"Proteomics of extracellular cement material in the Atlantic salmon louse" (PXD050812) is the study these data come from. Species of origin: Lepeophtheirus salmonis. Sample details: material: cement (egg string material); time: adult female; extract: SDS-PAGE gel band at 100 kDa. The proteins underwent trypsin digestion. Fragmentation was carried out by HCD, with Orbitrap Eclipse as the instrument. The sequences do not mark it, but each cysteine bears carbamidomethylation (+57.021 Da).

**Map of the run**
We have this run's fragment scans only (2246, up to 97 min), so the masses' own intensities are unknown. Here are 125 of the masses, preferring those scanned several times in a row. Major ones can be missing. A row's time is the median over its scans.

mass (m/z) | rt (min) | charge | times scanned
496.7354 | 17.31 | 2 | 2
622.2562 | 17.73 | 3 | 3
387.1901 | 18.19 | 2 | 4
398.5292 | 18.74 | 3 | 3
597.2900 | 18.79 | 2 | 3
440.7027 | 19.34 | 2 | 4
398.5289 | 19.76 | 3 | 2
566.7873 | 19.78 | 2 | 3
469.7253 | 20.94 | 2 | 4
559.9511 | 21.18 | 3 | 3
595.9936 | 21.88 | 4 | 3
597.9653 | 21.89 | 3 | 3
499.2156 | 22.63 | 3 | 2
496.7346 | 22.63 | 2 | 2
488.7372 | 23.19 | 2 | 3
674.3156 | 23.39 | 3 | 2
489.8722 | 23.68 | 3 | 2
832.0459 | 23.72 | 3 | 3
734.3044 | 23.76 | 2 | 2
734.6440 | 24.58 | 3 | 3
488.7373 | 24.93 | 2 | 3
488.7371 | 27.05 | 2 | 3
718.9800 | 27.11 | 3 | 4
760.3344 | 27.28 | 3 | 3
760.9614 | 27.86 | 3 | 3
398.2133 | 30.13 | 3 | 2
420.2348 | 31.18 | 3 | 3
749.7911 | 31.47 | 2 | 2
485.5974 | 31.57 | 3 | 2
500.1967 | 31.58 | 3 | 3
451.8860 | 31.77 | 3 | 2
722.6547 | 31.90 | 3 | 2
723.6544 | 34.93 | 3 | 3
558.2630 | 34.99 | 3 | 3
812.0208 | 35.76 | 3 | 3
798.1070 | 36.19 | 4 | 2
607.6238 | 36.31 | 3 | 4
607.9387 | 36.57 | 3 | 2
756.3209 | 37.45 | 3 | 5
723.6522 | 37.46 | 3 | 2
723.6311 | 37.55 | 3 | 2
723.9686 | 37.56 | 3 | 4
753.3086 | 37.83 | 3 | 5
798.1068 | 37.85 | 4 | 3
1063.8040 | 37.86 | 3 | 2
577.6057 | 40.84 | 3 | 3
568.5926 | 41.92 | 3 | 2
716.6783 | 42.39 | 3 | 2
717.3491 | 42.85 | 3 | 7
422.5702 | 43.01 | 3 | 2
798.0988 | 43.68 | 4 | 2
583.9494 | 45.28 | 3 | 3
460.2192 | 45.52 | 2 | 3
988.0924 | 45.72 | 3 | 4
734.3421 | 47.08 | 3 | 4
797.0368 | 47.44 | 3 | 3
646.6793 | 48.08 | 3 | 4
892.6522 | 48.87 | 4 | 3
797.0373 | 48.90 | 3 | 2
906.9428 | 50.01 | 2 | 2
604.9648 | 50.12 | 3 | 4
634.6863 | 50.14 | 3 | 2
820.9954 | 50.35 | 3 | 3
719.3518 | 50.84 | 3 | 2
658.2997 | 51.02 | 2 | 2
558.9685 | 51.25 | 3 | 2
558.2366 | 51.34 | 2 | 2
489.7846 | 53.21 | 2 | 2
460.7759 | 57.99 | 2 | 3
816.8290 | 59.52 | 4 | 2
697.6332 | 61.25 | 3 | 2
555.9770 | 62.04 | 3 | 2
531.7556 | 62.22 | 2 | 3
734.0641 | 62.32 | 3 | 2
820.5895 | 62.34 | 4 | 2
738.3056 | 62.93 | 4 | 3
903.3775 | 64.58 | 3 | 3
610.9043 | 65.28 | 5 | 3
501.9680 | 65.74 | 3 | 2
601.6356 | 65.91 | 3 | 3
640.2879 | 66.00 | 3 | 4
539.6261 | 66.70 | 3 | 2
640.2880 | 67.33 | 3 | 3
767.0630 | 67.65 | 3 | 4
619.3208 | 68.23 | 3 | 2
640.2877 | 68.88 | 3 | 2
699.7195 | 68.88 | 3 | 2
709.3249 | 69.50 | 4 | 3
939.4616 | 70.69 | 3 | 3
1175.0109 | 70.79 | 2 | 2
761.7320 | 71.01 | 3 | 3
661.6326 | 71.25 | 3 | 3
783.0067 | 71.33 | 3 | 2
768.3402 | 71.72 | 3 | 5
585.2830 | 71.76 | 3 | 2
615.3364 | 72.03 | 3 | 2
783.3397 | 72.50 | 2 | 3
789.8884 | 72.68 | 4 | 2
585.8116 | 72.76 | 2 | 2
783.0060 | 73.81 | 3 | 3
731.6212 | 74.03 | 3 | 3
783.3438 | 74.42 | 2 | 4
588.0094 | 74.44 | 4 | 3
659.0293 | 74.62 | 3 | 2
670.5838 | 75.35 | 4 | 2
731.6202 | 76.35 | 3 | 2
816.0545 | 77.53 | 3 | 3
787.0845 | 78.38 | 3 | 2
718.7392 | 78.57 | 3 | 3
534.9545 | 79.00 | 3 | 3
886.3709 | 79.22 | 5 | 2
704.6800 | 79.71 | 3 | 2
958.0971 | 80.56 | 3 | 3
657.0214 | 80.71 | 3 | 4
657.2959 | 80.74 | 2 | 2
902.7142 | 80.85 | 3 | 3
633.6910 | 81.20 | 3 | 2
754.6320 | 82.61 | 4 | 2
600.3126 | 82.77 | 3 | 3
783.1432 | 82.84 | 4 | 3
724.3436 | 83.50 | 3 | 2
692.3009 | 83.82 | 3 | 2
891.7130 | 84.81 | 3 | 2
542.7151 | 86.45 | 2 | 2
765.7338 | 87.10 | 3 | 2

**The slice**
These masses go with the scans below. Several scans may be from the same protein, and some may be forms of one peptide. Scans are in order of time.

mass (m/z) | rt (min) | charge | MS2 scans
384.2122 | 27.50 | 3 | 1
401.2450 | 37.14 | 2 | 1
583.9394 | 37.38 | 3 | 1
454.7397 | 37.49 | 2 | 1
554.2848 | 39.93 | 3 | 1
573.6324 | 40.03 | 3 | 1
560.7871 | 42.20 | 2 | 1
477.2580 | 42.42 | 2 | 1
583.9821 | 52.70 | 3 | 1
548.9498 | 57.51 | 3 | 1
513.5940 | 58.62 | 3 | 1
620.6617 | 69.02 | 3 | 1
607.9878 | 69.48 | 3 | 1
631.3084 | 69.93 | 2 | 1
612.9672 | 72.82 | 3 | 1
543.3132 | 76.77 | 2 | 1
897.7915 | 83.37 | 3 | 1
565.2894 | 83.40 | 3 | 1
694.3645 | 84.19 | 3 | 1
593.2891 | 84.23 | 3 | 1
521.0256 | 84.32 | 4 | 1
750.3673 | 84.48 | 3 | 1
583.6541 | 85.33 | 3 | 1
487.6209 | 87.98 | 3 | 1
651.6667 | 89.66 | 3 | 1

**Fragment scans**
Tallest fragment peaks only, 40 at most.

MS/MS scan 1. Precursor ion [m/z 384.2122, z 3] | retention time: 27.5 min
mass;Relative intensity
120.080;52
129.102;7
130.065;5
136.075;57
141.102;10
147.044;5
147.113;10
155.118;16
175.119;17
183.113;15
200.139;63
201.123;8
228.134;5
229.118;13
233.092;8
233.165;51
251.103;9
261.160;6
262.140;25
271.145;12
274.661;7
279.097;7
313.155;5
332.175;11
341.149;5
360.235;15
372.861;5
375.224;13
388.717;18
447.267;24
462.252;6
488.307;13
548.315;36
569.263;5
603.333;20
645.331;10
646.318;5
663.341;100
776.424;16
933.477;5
Ion assignments: 175.119 y(1) +R, 360.235 y(3) +GK, 447.267 y(4) +S, 548.315 y(5) +T, 274.661 y(5) 2+, 663.341 y(6) +D, 332.175 y(6) 2+, 776.424 y(7) +I, 388.717 y(7) 2+, 462.252 y(8) 2+ +F, 228.134 b(2) +NI, 645.331 y(6)-H2O, 646.318 y(6)-NH3, 200.139 a(2), 201.123 internal ID-CO, 229.118 internal ID, 233.165 internal IF-CO, 261.160 internal IF, 120.080 imm(F)
Peptide call: NIFIDTSGKR
Assignment confidence: 99%

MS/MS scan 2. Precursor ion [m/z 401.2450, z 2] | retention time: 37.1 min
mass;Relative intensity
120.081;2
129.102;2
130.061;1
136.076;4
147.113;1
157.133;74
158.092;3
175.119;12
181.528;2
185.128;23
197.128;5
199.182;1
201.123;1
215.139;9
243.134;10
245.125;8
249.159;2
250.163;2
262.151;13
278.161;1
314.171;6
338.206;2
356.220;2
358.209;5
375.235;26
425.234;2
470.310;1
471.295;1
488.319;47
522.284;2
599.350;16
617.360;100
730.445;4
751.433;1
Ion assignments: 175.119 y(1) +R, 262.151 y(2) +S, 375.235 y(3) +L, 488.319 y(4) +I, 617.360 y(5) +E, 730.445 y(6) +L, 185.128 b(2) +AL, 314.171 b(3) +E, 158.092 y(1)-NH3, 245.125 y(2)-NH3, 358.209 y(3)-NH3, 470.310 y(4)-H2O, 471.295 y(4)-NH3, 599.350 y(5)-H2O, 157.133 a(2), 201.123 internal LS, 215.139 internal LE-CO, 243.134 internal LE, 338.206 internal LEI-H2O, 356.220 internal LEI
Peptide call: ALEILSR
Assignment confidence: 99%

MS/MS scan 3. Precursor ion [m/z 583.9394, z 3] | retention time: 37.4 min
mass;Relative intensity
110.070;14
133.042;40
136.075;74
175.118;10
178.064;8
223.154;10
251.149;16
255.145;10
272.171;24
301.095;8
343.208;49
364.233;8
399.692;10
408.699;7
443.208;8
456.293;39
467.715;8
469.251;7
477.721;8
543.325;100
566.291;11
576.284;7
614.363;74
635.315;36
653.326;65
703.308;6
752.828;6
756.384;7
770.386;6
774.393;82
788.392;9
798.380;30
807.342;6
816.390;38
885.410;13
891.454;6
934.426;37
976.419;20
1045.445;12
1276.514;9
Ion assignments: 175.118 y(1) +R, 272.171 y(2) +P, 343.208 y(3) +A, 456.293 y(4) +I, 543.325 y(5) +S, 614.363 y(6) +A, 774.393 y(7) +C, 934.426 y(8) +C, 467.715 y(8) 2+, 251.149 b(2) +HI, 364.233 b(3) +L, 566.291 b(5) +SD, 653.326 b(6) +S, 816.390 b(7) +Y, 408.699 b(7) 2+, 976.419 b(8) +C, 255.145 y(2)-NH3, 756.384 y(7)-H2O, 635.315 b(6)-H2O, 798.380 b(7)-H2O, 399.692 b(7)-H2O 2+, 1276.514 b(11)-H2O, 223.154 a(2), 788.392 a(7), 110.070 imm(H), 133.042 imm(C(cam)), 136.075 imm(Y)
Peptide call: HILSDSYCCASIAPR
Assignment confidence: 99%

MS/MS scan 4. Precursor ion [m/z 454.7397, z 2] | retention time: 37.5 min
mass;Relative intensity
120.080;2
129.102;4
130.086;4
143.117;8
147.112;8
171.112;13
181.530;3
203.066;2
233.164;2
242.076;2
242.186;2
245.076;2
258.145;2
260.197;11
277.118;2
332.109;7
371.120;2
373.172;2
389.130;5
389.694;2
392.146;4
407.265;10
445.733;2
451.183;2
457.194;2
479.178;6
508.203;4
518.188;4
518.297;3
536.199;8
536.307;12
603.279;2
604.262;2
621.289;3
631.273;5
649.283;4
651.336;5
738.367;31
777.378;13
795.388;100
Ion assignments: 147.112 y(1) +K, 260.197 y(2) +L, 407.265 y(3) +F, 536.307 y(4) +E, 651.336 y(5) +D, 738.367 y(6) +S, 795.388 y(7) +G, 171.112 b(2) +LG, 258.145 b(3) +S, 373.172 b(4) +D, 649.283 b(6) +EF, 129.102 y(1)-H2O, 130.086 y(1)-NH3, 242.186 y(2)-H2O, 518.297 y(4)-H2O, 777.378 y(7)-H2O, 631.273 b(6)-H2O, 143.117 a(2), 621.289 a(6), 445.733 parent-H2O 2+, 203.066 internal SD, 245.076 internal DE, 277.118 internal EF, 332.109 internal SDE, 389.130 internal GSDE, 392.146 internal DEF, 479.178 internal SDEF, 120.080 imm(F)
Peptide call: LGSDEFLK
Assignment confidence: 99%

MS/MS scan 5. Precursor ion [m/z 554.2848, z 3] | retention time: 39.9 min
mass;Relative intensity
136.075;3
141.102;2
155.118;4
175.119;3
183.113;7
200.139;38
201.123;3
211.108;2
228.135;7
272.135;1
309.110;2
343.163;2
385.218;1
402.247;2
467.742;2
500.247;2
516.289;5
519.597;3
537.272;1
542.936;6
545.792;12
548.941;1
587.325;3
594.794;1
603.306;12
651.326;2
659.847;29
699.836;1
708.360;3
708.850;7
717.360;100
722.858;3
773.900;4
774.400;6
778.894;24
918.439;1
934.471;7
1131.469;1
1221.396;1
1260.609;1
Ion assignments: 175.119 y(1) +R, 402.247 y(3) +LN, 516.289 y(4) +N, 587.325 y(5) +A, 934.471 y(8) +PSY, 467.742 y(8) 2+, 545.792 y(9) 2+ +R, 603.306 y(10) 2+ +D, 659.847 y(11) 2+ +I, 717.360 y(12) 2+ +D, 773.900 y(13) 2+ +L, 228.135 b(2) +NL, 343.163 b(3) +D, 272.135 y(2)-NH3, 385.218 y(3)-NH3, 594.794 y(10)-NH3 2+, 708.360 y(12)-H2O 2+, 708.850 y(12)-NH3 2+, 211.108 b(2)-NH3, 200.139 a(2), 500.247 internal DIDR, 136.075 imm(Y), 774.400 y(13) 2+ M+1
Peptide call: NLDIDRPSYANLNR
Assignment confidence: 99%

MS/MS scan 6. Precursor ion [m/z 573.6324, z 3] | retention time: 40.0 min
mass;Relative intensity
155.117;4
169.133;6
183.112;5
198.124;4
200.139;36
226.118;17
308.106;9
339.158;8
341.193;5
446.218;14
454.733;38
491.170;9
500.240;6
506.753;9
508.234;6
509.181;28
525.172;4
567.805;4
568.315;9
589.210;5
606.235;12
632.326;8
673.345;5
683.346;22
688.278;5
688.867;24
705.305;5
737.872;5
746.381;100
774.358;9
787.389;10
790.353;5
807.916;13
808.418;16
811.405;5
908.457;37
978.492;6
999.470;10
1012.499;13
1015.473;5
Ion assignments: 978.492 y(8), 567.805 y(9) 2+ +R, 632.326 y(10) 2+ +E, 688.867 y(11) 2+ +I, 746.381 y(12) 2+ +D, 737.872 y(12)-NH3 2+, 200.139 a(2)
Peptide call: NIDIERPTYTNLNR
Assignment confidence: 65%
Lower-ranked matches: NLDIERPTYTNLNR - 25%

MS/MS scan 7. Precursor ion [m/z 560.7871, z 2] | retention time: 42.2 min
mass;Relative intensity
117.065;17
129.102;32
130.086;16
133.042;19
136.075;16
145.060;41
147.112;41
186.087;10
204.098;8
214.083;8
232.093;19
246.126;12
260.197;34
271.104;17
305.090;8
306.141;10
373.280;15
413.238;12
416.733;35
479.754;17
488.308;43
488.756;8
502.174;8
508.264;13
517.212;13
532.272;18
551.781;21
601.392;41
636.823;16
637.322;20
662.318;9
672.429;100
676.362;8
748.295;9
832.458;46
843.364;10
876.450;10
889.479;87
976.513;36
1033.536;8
Ion assignments: 147.112 y(1) +K, 260.197 y(2) +L, 373.280 y(3) +I, 488.308 y(4) +D, 601.392 y(5) +I, 672.429 y(6) +A, 832.458 y(7) +C, 416.733 y(7) 2+, 889.479 y(8) +G, 976.513 y(9) +S, 488.756 y(9) 2+, 1033.536 y(10) +G, 145.060 b(2) +SG, 232.093 b(3) +S, 748.295 b(8), 129.102 y(1)-H2O, 130.086 y(1)-NH3, 479.754 y(9)-H2O 2+, 508.264 y(10)-H2O 2+, 214.083 b(3)-H2O, 271.104 b(4)-H2O, 502.174 b(6)-H2O, 843.364 b(9)-H2O, 117.065 a(2), 204.098 a(3), 551.781 parent-H2O 2+, 305.090 internal SGC, 413.238 internal AIDI, 133.042 imm(C(cam))
Peptide call: SGSGCAIDILK
Assignment confidence: 99%

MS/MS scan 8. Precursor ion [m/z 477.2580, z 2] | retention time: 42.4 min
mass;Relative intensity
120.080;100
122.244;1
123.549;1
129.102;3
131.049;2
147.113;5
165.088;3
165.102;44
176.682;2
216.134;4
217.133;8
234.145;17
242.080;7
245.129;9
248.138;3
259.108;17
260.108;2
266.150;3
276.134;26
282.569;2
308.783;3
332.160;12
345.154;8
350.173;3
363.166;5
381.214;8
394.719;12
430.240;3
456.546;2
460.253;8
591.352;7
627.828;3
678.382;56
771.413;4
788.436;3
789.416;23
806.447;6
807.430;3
Ion assignments: 147.113 y(1) +K, 234.145 y(2) +S, 381.214 y(3) +F, 591.352 y(5) +IP, 678.382 y(6) +S, 806.447 y(7) +Q, 276.134 b(2) +FQ, 363.166 b(3) +S, 129.102 y(1)-H2O, 216.134 y(2)-H2O, 460.253 y(4)-H2O, 788.436 y(7)-H2O, 789.416 y(7)-NH3, 394.719 y(7)-H2O 2+, 259.108 b(2)-NH3, 345.154 b(3)-H2O, 248.138 a(2), 217.133 internal PF-CO, 245.129 internal PF, 332.160 internal PFS, 120.080 imm(F)
Peptide call: FQSIPFSK
Assignment confidence: 99%

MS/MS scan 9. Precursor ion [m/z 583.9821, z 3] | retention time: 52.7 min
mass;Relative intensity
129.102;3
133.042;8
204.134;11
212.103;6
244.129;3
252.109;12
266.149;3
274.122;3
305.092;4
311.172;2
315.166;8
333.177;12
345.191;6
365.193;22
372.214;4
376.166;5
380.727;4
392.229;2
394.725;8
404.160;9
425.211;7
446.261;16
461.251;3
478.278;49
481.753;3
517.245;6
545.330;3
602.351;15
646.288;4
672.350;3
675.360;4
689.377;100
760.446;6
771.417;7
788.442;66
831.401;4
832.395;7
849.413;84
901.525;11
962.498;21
Ion assignments: 204.134 y(2) +GK, 333.177 y(3) +E, 446.261 y(4) +I, 545.330 y(5) +V, 602.351 y(6) +G, 849.413 y(8) +CS, 425.211 y(8) 2+, 962.498 y(9) +I, 481.753 y(9) 2+, 252.109 b(2) +NH, 365.193 b(3) +I, 478.278 b(4) +L, 689.377 b(6) +PN, 345.191 b(6) 2+, 788.442 b(7) +V, 394.725 b(7) 2+, 901.525 b(8) +I, 129.102 y(1)-H2O, 315.166 y(3)-H2O, 831.401 y(8)-H2O, 832.395 y(8)-NH3, 461.251 b(4)-NH3, 672.350 b(6)-NH3, 771.417 b(7)-NH3, 760.446 a(7), 212.103 internal PN, 244.129 internal SGV, 274.122 internal IC, 305.092 internal CSG, 311.172 internal PNV, 404.160 internal CSGV, 133.042 imm(C(cam))
Peptide call: NHILPNVICSGVIEGK
Assignment confidence: 99%

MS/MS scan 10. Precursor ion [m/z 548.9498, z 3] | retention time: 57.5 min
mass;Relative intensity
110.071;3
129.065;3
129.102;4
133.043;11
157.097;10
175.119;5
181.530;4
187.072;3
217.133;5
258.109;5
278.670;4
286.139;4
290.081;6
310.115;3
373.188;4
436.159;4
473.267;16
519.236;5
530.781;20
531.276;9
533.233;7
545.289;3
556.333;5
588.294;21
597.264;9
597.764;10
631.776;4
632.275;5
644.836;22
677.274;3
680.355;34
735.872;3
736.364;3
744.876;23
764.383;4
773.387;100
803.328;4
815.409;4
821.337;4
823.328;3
Ion assignments: 175.119 y(1) +R, 556.333 y(4) +PQR, 278.670 y(4) 2+, 473.267 y(7) 2+ +IFE, 530.781 y(8) 2+ +D, 588.294 y(9) 2+ +D, 644.836 y(10) 2+ +L, 680.355 y(11) 2+ +A, 744.876 y(12) 2+ +E, 773.387 y(13) 2+ +G, 157.097 b(2) +VG, 286.139 b(3) +E, 735.872 b(13) 2+, 815.409 y(6)-NH3, 736.364 y(12)-NH3 2+, 764.383 y(13)-H2O 2+, 129.102 a(2), 187.072 internal GE, 258.109 internal GEA
Peptide call: VGEALDDIFEPQRR
Assignment confidence: 99%

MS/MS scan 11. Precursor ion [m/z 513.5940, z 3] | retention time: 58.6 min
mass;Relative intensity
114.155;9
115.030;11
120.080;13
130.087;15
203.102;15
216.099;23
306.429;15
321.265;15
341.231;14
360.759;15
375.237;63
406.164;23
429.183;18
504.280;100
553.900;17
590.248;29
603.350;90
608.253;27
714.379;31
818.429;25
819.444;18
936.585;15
Ion assignments: 375.237 y(3) +ISR, 504.280 y(4) +E, 603.350 y(5) +V, 818.429 y(7) +SQ, 203.102 b(2) +TT, 608.253 b(5) +FEE, 714.379 y(6)-NH3, 590.248 b(5)-H2O, 216.099 internal SQ, 406.164 internal FEE, 120.080 imm(F)
Peptide call: TTFEEISQVEISR
Assignment confidence: 99%

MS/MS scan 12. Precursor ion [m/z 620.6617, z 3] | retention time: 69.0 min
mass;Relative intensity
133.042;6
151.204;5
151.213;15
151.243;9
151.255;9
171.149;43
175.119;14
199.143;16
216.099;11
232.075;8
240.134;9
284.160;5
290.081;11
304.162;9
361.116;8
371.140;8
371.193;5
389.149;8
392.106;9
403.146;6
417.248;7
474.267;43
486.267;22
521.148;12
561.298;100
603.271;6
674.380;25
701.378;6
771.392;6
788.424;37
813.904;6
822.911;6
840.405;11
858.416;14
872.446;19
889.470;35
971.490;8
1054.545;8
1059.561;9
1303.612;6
Ion assignments: 175.119 y(1) +R, 304.162 y(2) +E, 417.248 y(3) +I, 474.267 y(4) +G, 561.298 y(5) +S, 674.380 y(6) +L, 788.424 y(7) +N, 889.470 y(8) +T, 199.143 b(2) +VV, 858.416 b(9), 771.392 y(7)-NH3, 872.446 y(8)-NH3, 822.911 y(16)-NH3 2+, 840.405 b(9)-H2O, 1054.545 b(11)-H2O, 171.149 a(2), 216.099 internal TN, 403.146 internal TDEG
Peptide call: VVGSLTDEGLTNLSGIER
Assignment confidence: 99%

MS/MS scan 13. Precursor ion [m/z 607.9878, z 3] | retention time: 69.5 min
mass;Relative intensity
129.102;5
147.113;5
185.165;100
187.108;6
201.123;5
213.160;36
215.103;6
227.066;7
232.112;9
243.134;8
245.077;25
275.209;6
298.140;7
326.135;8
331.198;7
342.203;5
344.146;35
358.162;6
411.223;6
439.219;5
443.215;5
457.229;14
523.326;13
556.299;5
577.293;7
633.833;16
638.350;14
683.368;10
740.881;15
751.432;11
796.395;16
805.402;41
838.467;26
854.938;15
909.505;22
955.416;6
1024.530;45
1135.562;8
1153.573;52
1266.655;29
Ion assignments: 147.113 y(1) +K, 275.209 y(2) +K, 523.326 y(4) +TF, 638.350 y(5) +D, 751.432 y(6) +L, 838.467 y(7) +S, 909.505 y(8) +A, 1024.530 y(9) +D, 1153.573 y(10) +E, 577.293 y(10) 2+, 1266.655 y(11) +L, 633.833 y(11) 2+, 683.368 y(12) 2+ +V, 740.881 y(13) 2+ +D, 805.402 y(14) 2+ +E, 854.938 y(15) 2+ +V, 213.160 b(2) +LV, 342.203 b(3) +E, 457.229 b(4) +D, 556.299 b(5) +V, 129.102 y(1)-H2O, 411.223 y(7)-NH3 2+, 1135.562 y(10)-H2O, 796.395 y(14)-H2O 2+, 439.219 b(4)-H2O, 185.165 a(2), 187.108 internal DV-CO, 201.123 internal SL, 215.103 internal DV, 227.066 internal ED-H2O, 243.134 internal LE, 245.077 internal ED, 326.135 internal VED-H2O, 344.146 internal VED, 358.162 internal LED, 443.215 internal VEDV
Peptide call: LVEDVLEDASLDTFKK
Assignment confidence: 99%

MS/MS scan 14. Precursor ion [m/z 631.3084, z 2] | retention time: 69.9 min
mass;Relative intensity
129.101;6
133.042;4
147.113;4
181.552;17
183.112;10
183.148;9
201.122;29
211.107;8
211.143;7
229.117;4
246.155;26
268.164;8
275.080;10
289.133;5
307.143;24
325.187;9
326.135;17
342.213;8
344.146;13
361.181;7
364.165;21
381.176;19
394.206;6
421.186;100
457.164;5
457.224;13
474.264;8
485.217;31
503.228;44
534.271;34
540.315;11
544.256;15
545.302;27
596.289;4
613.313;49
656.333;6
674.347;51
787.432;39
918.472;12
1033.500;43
Ion assignments: 246.155 y(2) +AR, 361.181 y(3) +D, 474.264 y(4) +L, 545.302 y(5) +A, 674.347 y(6) +E, 787.432 y(7) +L, 918.472 y(8) +M, 1033.500 y(9) +D, 229.117 b(2) +EV, 344.146 b(3) +D, 656.333 y(6)-H2O, 211.107 b(2)-H2O, 326.135 b(3)-H2O, 201.122 a(2)
Peptide call: EVDMLEALDAR
Assignment confidence: 99%

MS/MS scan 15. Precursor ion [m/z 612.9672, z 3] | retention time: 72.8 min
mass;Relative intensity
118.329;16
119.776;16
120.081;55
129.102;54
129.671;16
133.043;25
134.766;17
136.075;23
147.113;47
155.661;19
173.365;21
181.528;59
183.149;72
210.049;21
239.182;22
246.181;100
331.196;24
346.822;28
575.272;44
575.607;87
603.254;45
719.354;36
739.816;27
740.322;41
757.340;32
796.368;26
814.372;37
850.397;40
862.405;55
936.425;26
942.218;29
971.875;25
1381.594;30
Ion assignments: 147.113 y(1) +K, 246.181 y(2) +V, 719.354 y(6), 850.397 y(7) +M, 757.340 y(12) 2+, 862.405 y(14) 2+ +PL, 575.272 y(14) 3+, 796.368 b(13) 2+, 129.102 y(1)-H2O, 183.149 a(2), 120.081 imm(F), 133.043 imm(C(cam)), 575.607 y(14) 3+ M+1
Peptide call: LPLNIECFMDDKDVK
Assignment confidence: 90%

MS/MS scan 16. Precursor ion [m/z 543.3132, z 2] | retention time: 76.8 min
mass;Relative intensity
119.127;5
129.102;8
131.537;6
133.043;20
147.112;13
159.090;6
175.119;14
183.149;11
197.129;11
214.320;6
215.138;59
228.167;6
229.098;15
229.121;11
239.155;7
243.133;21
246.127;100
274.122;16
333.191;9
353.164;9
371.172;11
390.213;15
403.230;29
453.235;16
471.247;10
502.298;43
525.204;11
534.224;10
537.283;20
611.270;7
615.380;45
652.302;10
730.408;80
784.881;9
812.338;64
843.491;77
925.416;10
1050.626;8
Ion assignments: 175.119 y(1) +R, 403.230 y(3) +LD, 502.298 y(4) +V, 615.380 y(5) +L, 730.408 y(6) +D, 843.491 y(7) +L, 243.133 b(2) +EI, 471.247 b(4) +LD, 453.235 b(4)-H2O, 215.138 a(2)
Peptide call: EILDLVLDR
Assignment confidence: 99%
Looks chimeric with: CICDFGWK (2+, m/z 543.23): 147.112 y(1), 274.122 b(2), 333.191 y(2), 390.213 y(3), 537.283 y(4), 812.338 y(6), 925.416 y(7)

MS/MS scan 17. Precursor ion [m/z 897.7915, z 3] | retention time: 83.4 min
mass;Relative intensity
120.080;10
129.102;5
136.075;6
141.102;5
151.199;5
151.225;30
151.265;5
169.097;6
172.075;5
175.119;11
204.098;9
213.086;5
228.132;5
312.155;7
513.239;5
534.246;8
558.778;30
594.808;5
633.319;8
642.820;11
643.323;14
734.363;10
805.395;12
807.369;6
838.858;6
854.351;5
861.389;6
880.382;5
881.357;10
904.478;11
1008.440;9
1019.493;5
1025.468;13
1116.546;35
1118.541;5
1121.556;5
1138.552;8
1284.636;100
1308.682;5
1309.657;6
Ion assignments: 175.119 y(1) +R, 534.246 y(4) +QCA, 633.319 y(5) +V, 734.363 y(6) +T, 805.395 y(7) +A, 904.478 y(8) +V, 1019.493 y(9) +D, 1116.546 y(10) +P, 558.778 y(10) 2+, 1284.636 y(12) +PA, 642.820 y(12) 2+, 228.132 b(2) +IN, 807.369 b(8), 1025.468 b(10) +AF, 1138.552 b(11) +L, 312.155 b(3)-NH3, 1008.440 b(10)-NH3, 141.102 internal PA-CO, 169.097 internal PA, 213.086 internal PD, 120.080 imm(F), 136.075 imm(Y), 643.323 y(12) 2+ M+1
Peptide call: INTYNGSGAFLLGVPAPDVATVQCAR
Assignment confidence: 99%

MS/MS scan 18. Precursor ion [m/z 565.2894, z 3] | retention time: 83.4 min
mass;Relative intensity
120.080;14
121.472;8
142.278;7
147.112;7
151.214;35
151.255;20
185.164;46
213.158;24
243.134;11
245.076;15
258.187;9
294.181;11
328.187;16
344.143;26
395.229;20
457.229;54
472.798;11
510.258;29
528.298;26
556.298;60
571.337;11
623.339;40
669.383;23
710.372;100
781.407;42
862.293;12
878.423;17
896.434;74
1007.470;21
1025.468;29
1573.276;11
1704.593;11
Against scan 13, the neutral mass is about 128.10 Da lighter. Shared peaks include scan 13's b(2), b(4), b(5) and y(1). Shifted by that mass: that scan's y(4) to 395.229 (y(3) here), y(5) to 510.258 (y(4) here), y(6) to 623.339 (y(5) here), y(7) to 710.372 (y(6) here), y(8) to 781.407 (y(7) here).
Ion assignments: 147.112 y(1) +K, 294.181 y(2) +F, 395.229 y(3) +T, 510.258 y(4) +D, 623.339 y(5) +L, 710.372 y(6) +S, 781.407 y(7) +A, 896.434 y(8) +D, 1025.468 y(9) +E, 213.158 b(2) +LV, 457.229 b(4) +ED, 556.298 b(5) +V, 669.383 b(6) +L, 878.423 y(8)-H2O, 1007.470 y(9)-H2O, 185.164 a(2), 528.298 a(5), 243.134 internal LE, 245.076 internal ED, 328.187 internal DVL, 344.143 internal VED, 120.080 imm(F)
Peptide call: LVEDVLEDASLDTFK
Assignment confidence: 99%

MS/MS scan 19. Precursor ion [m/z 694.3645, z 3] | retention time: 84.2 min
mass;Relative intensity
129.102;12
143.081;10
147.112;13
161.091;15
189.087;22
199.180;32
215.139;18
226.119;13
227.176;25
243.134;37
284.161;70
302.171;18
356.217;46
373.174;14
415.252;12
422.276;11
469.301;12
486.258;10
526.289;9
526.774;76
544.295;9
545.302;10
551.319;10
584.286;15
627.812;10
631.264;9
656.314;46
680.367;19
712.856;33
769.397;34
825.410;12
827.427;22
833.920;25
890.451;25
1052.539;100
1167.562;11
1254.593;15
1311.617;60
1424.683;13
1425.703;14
Ion assignments: 147.112 y(1) +K, 422.276 y(3) +FK, 551.319 y(4) +E, 680.367 y(5) +E, 827.427 y(6) +F, 1052.539 y(8) +PQ, 526.774 y(8) 2+, 1167.562 y(9) +D, 584.286 y(9) 2+, 1254.593 y(10) +S, 627.812 y(10) 2+, 1311.617 y(11) +G, 656.314 y(11) 2+, 1424.683 y(12) +L, 712.856 y(12) 2+, 769.397 y(13) 2+ +L, 833.920 y(14) 2+ +E, 890.451 y(15) 2+ +L, 189.087 b(2) +ST, 302.171 b(3) +I, 415.252 b(4) +L, 544.295 b(5) +E, 129.102 y(1)-H2O, 825.410 y(14)-NH3 2+, 284.161 b(3)-H2O, 526.289 b(5)-H2O, 161.091 a(2), 199.180 internal IL-CO, 215.139 internal TI, 226.119 internal PQ, 227.176 internal IL, 243.134 internal LE, 356.217 internal ILE, 373.174 internal LGSD, 469.301 internal ILEL
Peptide call: STILELLGSDPQFEEFKK
Assignment confidence: 99%

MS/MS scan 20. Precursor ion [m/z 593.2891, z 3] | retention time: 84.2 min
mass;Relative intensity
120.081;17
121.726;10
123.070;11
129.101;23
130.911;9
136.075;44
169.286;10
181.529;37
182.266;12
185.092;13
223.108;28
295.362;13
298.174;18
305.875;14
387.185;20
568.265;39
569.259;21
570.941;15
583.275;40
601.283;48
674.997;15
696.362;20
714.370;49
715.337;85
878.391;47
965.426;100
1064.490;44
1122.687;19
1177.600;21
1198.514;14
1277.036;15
Ion assignments: 568.265 y(4), 715.337 y(5) +F, 878.391 y(6) +Y, 965.426 y(7) +S, 1064.490 y(8) +V, 1177.600 y(9) +L, 601.283 b(6), 714.370 b(7) +L, 129.101 y(1)-H2O, 387.185 y(3)-H2O, 583.275 b(6)-H2O, 696.362 b(7)-H2O, 185.092 internal PS, 120.081 imm(F), 136.075 imm(Y)
Peptide call: TSDPSILVSYFYEEK
Assignment confidence: 90%

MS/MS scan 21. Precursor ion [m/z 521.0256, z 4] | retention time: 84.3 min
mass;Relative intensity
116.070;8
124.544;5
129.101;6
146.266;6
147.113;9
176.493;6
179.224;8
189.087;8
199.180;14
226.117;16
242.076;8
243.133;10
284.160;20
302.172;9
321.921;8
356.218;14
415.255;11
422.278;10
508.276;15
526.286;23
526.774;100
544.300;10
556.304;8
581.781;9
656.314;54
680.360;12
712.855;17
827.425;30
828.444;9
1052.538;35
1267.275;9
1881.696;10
Same neutral mass as scan 19, at another charge and at about the same time. Shared peaks include that scan's y(1), y(3), y(5), y(6), y(8), y(8) 2+, y(11) 2+ and y(12) 2+.
Ion assignments: 147.113 y(1) +K, 422.278 y(3) +FK, 680.360 y(5) +EE, 827.425 y(6) +F, 1052.538 y(8) +PQ, 526.774 y(8) 2+, 656.314 y(11) 2+ +GSD, 712.855 y(12) 2+ +L, 189.087 b(2) +ST, 302.172 b(3) +I, 415.255 b(4) +L, 544.300 b(5) +E, 129.101 y(1)-H2O, 284.160 b(3)-H2O, 526.286 b(5)-H2O, 226.117 internal PQ, 243.133 internal LE, 356.218 internal ILE
Peptide call: STILELLGSDPQFEEFKK
Assignment confidence: 99%

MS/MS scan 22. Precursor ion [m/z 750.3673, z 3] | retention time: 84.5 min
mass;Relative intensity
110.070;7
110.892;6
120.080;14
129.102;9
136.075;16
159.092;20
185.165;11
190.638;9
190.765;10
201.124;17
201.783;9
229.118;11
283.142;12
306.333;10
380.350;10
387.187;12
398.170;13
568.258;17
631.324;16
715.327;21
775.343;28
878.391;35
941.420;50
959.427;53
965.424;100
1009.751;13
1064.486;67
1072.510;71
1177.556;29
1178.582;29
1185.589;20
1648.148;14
Relative to scan 20, the neutral mass is about 471.23 Da heavier. Shared peaks include that scan's y(4), y(5), y(6), y(7) and y(8). Shifted by that mass: that scan's b(6) to 1072.510 (b(10) here), b(7) to 1185.589 (b(11) here).
Ion assignments: 568.258 y(4), 715.327 y(5) +F, 878.391 y(6) +Y, 965.424 y(7) +S, 1064.486 y(8) +V, 1177.556 y(9) +L, 229.118 b(2) +DL, 775.343 b(7), 959.427 b(9) +PS, 1072.510 b(10) +I, 1185.589 b(11) +L, 129.102 y(1)-H2O, 387.187 y(3)-H2O, 941.420 b(9)-H2O, 201.124 a(2), 398.170 internal SYF, 120.080 imm(F), 136.075 imm(Y)
Peptide call: DLDKTSDPSILVSYFYEEK
Assignment confidence: 99%

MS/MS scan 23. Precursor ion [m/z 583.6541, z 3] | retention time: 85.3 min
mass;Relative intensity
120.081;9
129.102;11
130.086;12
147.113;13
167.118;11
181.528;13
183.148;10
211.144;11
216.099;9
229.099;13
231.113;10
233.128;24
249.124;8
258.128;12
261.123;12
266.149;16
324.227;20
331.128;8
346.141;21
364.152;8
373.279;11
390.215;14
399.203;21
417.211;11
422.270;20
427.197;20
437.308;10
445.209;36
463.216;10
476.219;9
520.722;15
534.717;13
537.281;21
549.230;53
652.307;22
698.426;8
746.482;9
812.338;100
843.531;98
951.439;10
Ion assignments: 147.113 y(1) +K, 373.279 y(3) +LL, 746.482 y(6) +YPI, 843.531 y(7) +P, 422.270 y(7) 2+, 364.152 b(3) +EFS, 463.216 b(4) +V, 129.102 y(1)-H2O, 130.086 y(1)-NH3, 346.141 b(3)-H2O, 445.209 b(4)-H2O, 249.124 a(2), 324.227 internal PIL, 437.308 internal PILL, 120.081 imm(F)
Peptide call: EFSVLDSQPYPILLK
Assignment confidence: 90%

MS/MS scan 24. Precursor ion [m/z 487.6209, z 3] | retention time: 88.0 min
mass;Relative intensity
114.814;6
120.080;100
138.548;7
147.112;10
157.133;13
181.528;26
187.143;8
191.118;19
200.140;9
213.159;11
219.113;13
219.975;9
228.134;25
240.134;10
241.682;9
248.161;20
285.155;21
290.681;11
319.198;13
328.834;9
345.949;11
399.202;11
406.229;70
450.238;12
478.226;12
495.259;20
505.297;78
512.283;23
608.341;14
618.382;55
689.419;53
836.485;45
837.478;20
Ion assignments: 147.112 y(1) +K, 248.161 y(2) +T, 319.198 y(3) +A, 406.229 y(4) +S, 505.297 y(5) +V, 618.382 y(6) +I, 689.419 y(7) +A, 836.485 y(8) +F, 228.134 b(2) +IN, 512.283 b(5) +LNG, 495.259 b(5)-NH3, 608.341 b(6)-NH3, 200.140 a(2), 191.118 internal FA-CO, 213.159 internal IV, 219.113 internal FA, 285.155 internal LNG, 399.202 internal NLNG, 120.080 imm(F)
Peptide call: INLNGIFAIVSATK
Assignment confidence: 99%

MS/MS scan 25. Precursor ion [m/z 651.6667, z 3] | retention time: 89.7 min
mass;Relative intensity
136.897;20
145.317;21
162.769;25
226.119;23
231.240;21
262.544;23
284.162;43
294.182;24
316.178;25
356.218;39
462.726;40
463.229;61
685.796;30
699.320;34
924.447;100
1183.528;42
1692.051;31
Compared with scan 19, this peptide measures about 128.09 Da lighter. Shifted by that mass, divided by the ion's charge: that scan's y(3) to 294.182 (y(2) here), y(8) to 924.447 (y(7) here), y(8) 2+ to 462.726 (y(7) 2+ here), y(11) to 1183.528 (y(10) here).
Ion assignments: 294.182 y(2) +FK, 924.447 y(7), 462.726 y(7) 2+, 1183.528 y(10) +GSD, 284.162 b(3)-H2O, 226.119 internal PQ, 356.218 internal ILE
Peptide call: STILELLGSDPQFEEFK
Assignment confidence: 60%

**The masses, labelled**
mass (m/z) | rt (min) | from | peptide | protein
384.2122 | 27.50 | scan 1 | NIFIDTSGKR | TGFBI (A0A7R8H1Q1)
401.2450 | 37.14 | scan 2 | ALEILSR | TGFBI (A0A7R8H1Q1)
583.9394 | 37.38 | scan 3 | HILSDSYCCASIAPR | TGFBI (A0A7R8H1Q1)
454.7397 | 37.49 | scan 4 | LGSDEFLK | TGFBI (A0A7R8H1Q1)
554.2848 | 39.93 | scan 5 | NLDIDRPSYANLNR | Tubulin alpha chain (A0A7R8CHT3)
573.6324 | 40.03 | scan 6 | NIDIERPTYTNLNR (I or L uncertain) | a variant or close relative of Tubulin alpha chain (A0A7R8CHT3)
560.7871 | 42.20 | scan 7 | SGSGCAIDILK | TGFBI (A0A7R8H1Q1)
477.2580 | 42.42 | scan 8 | FQSIPFSK | HSPA4 (A0A7R8CKY3)
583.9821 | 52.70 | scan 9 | NHILPNVICSGVIEGK | TGFBI (A0A7R8H1Q1)
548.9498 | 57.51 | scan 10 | VGEALDDIFEPQRR | TGFBI (A0A7R8H1Q1)
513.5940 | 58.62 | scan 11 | TTFEEISQVEISR | HSPA4 (A0A7R8CKY3)
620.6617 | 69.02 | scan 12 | VVGSLTDEGLTNLSGIER | HSPA4 (A0A7R8CKY3)
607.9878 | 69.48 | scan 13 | LVEDVLEDASLDTFKK | TGFBI (A0A7R8H1Q1)
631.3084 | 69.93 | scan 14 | EVDMLEALDAR | TGFBI (A0A7R8H1Q1)
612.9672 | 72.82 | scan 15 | LPLNIECFMDDKDVK | HSPA4 (A0A7R8CKY3)
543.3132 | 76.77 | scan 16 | EILDLVLDR | a variant or close relative of Tubulin alpha chain (A0A7R8CHT3)
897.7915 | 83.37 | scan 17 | INTYNGSGAFLLGVPAPDVATVQCAR | TGFBI (A0A7R8H1Q1)
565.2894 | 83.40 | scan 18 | LVEDVLEDASLDTFK | TGFBI (A0A7R8H1Q1)
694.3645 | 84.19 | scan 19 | STILELLGSDPQFEEFKK | TGFBI (A0A7R8H1Q1)
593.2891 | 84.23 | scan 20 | TSDPSILVSYFYEEK | HSPA4 (A0A7R8CKY3)
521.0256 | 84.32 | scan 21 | STILELLGSDPQFEEFKK | TGFBI (A0A7R8H1Q1)
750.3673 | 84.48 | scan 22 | DLDKTSDPSILVSYFYEEK | HSPA4 (A0A7R8CKY3)
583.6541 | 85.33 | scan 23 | EFSVLDSQPYPILLK | HSPA4 (A0A7R8CKY3)
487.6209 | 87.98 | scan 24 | INLNGIFAIVSATK | HSPA4 (A0A7R8CKY3)
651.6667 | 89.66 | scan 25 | STILELLGSDPQFEEFK (uncertain) | TGFBI (A0A7R8H1Q1), if the peptide is right

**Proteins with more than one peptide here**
- Scans 1, 2, 3, 4, 7, 9, 10, 13, 14, 17, 18, 19 and 21: 12 peptides of TGFBI (LSAA_2424, A0A7R8H1Q1). These scans cover residues 102-115, 266-273, 368-385, 430-456, 510-525, 529-539, 551-557, 601-626 and 718-742 of its 813 residues. Scan 25 may belong here too.
- Scans 5, 6 and 16: 3 peptides of Tubulin alpha chain (LSAA_721, A0A7R8CHT3) or of its close relatives.
- Scans 8, 11, 12, 15, 20, 22, 23 and 24: 8 peptides of HSPA4 (LSAA_4506, A0A7R8CKY3). These scans cover residues 776-790, 796-808, 883-897, 913-920, 971-984, 1067-1084 and 1236-1254 of its 1333 residues.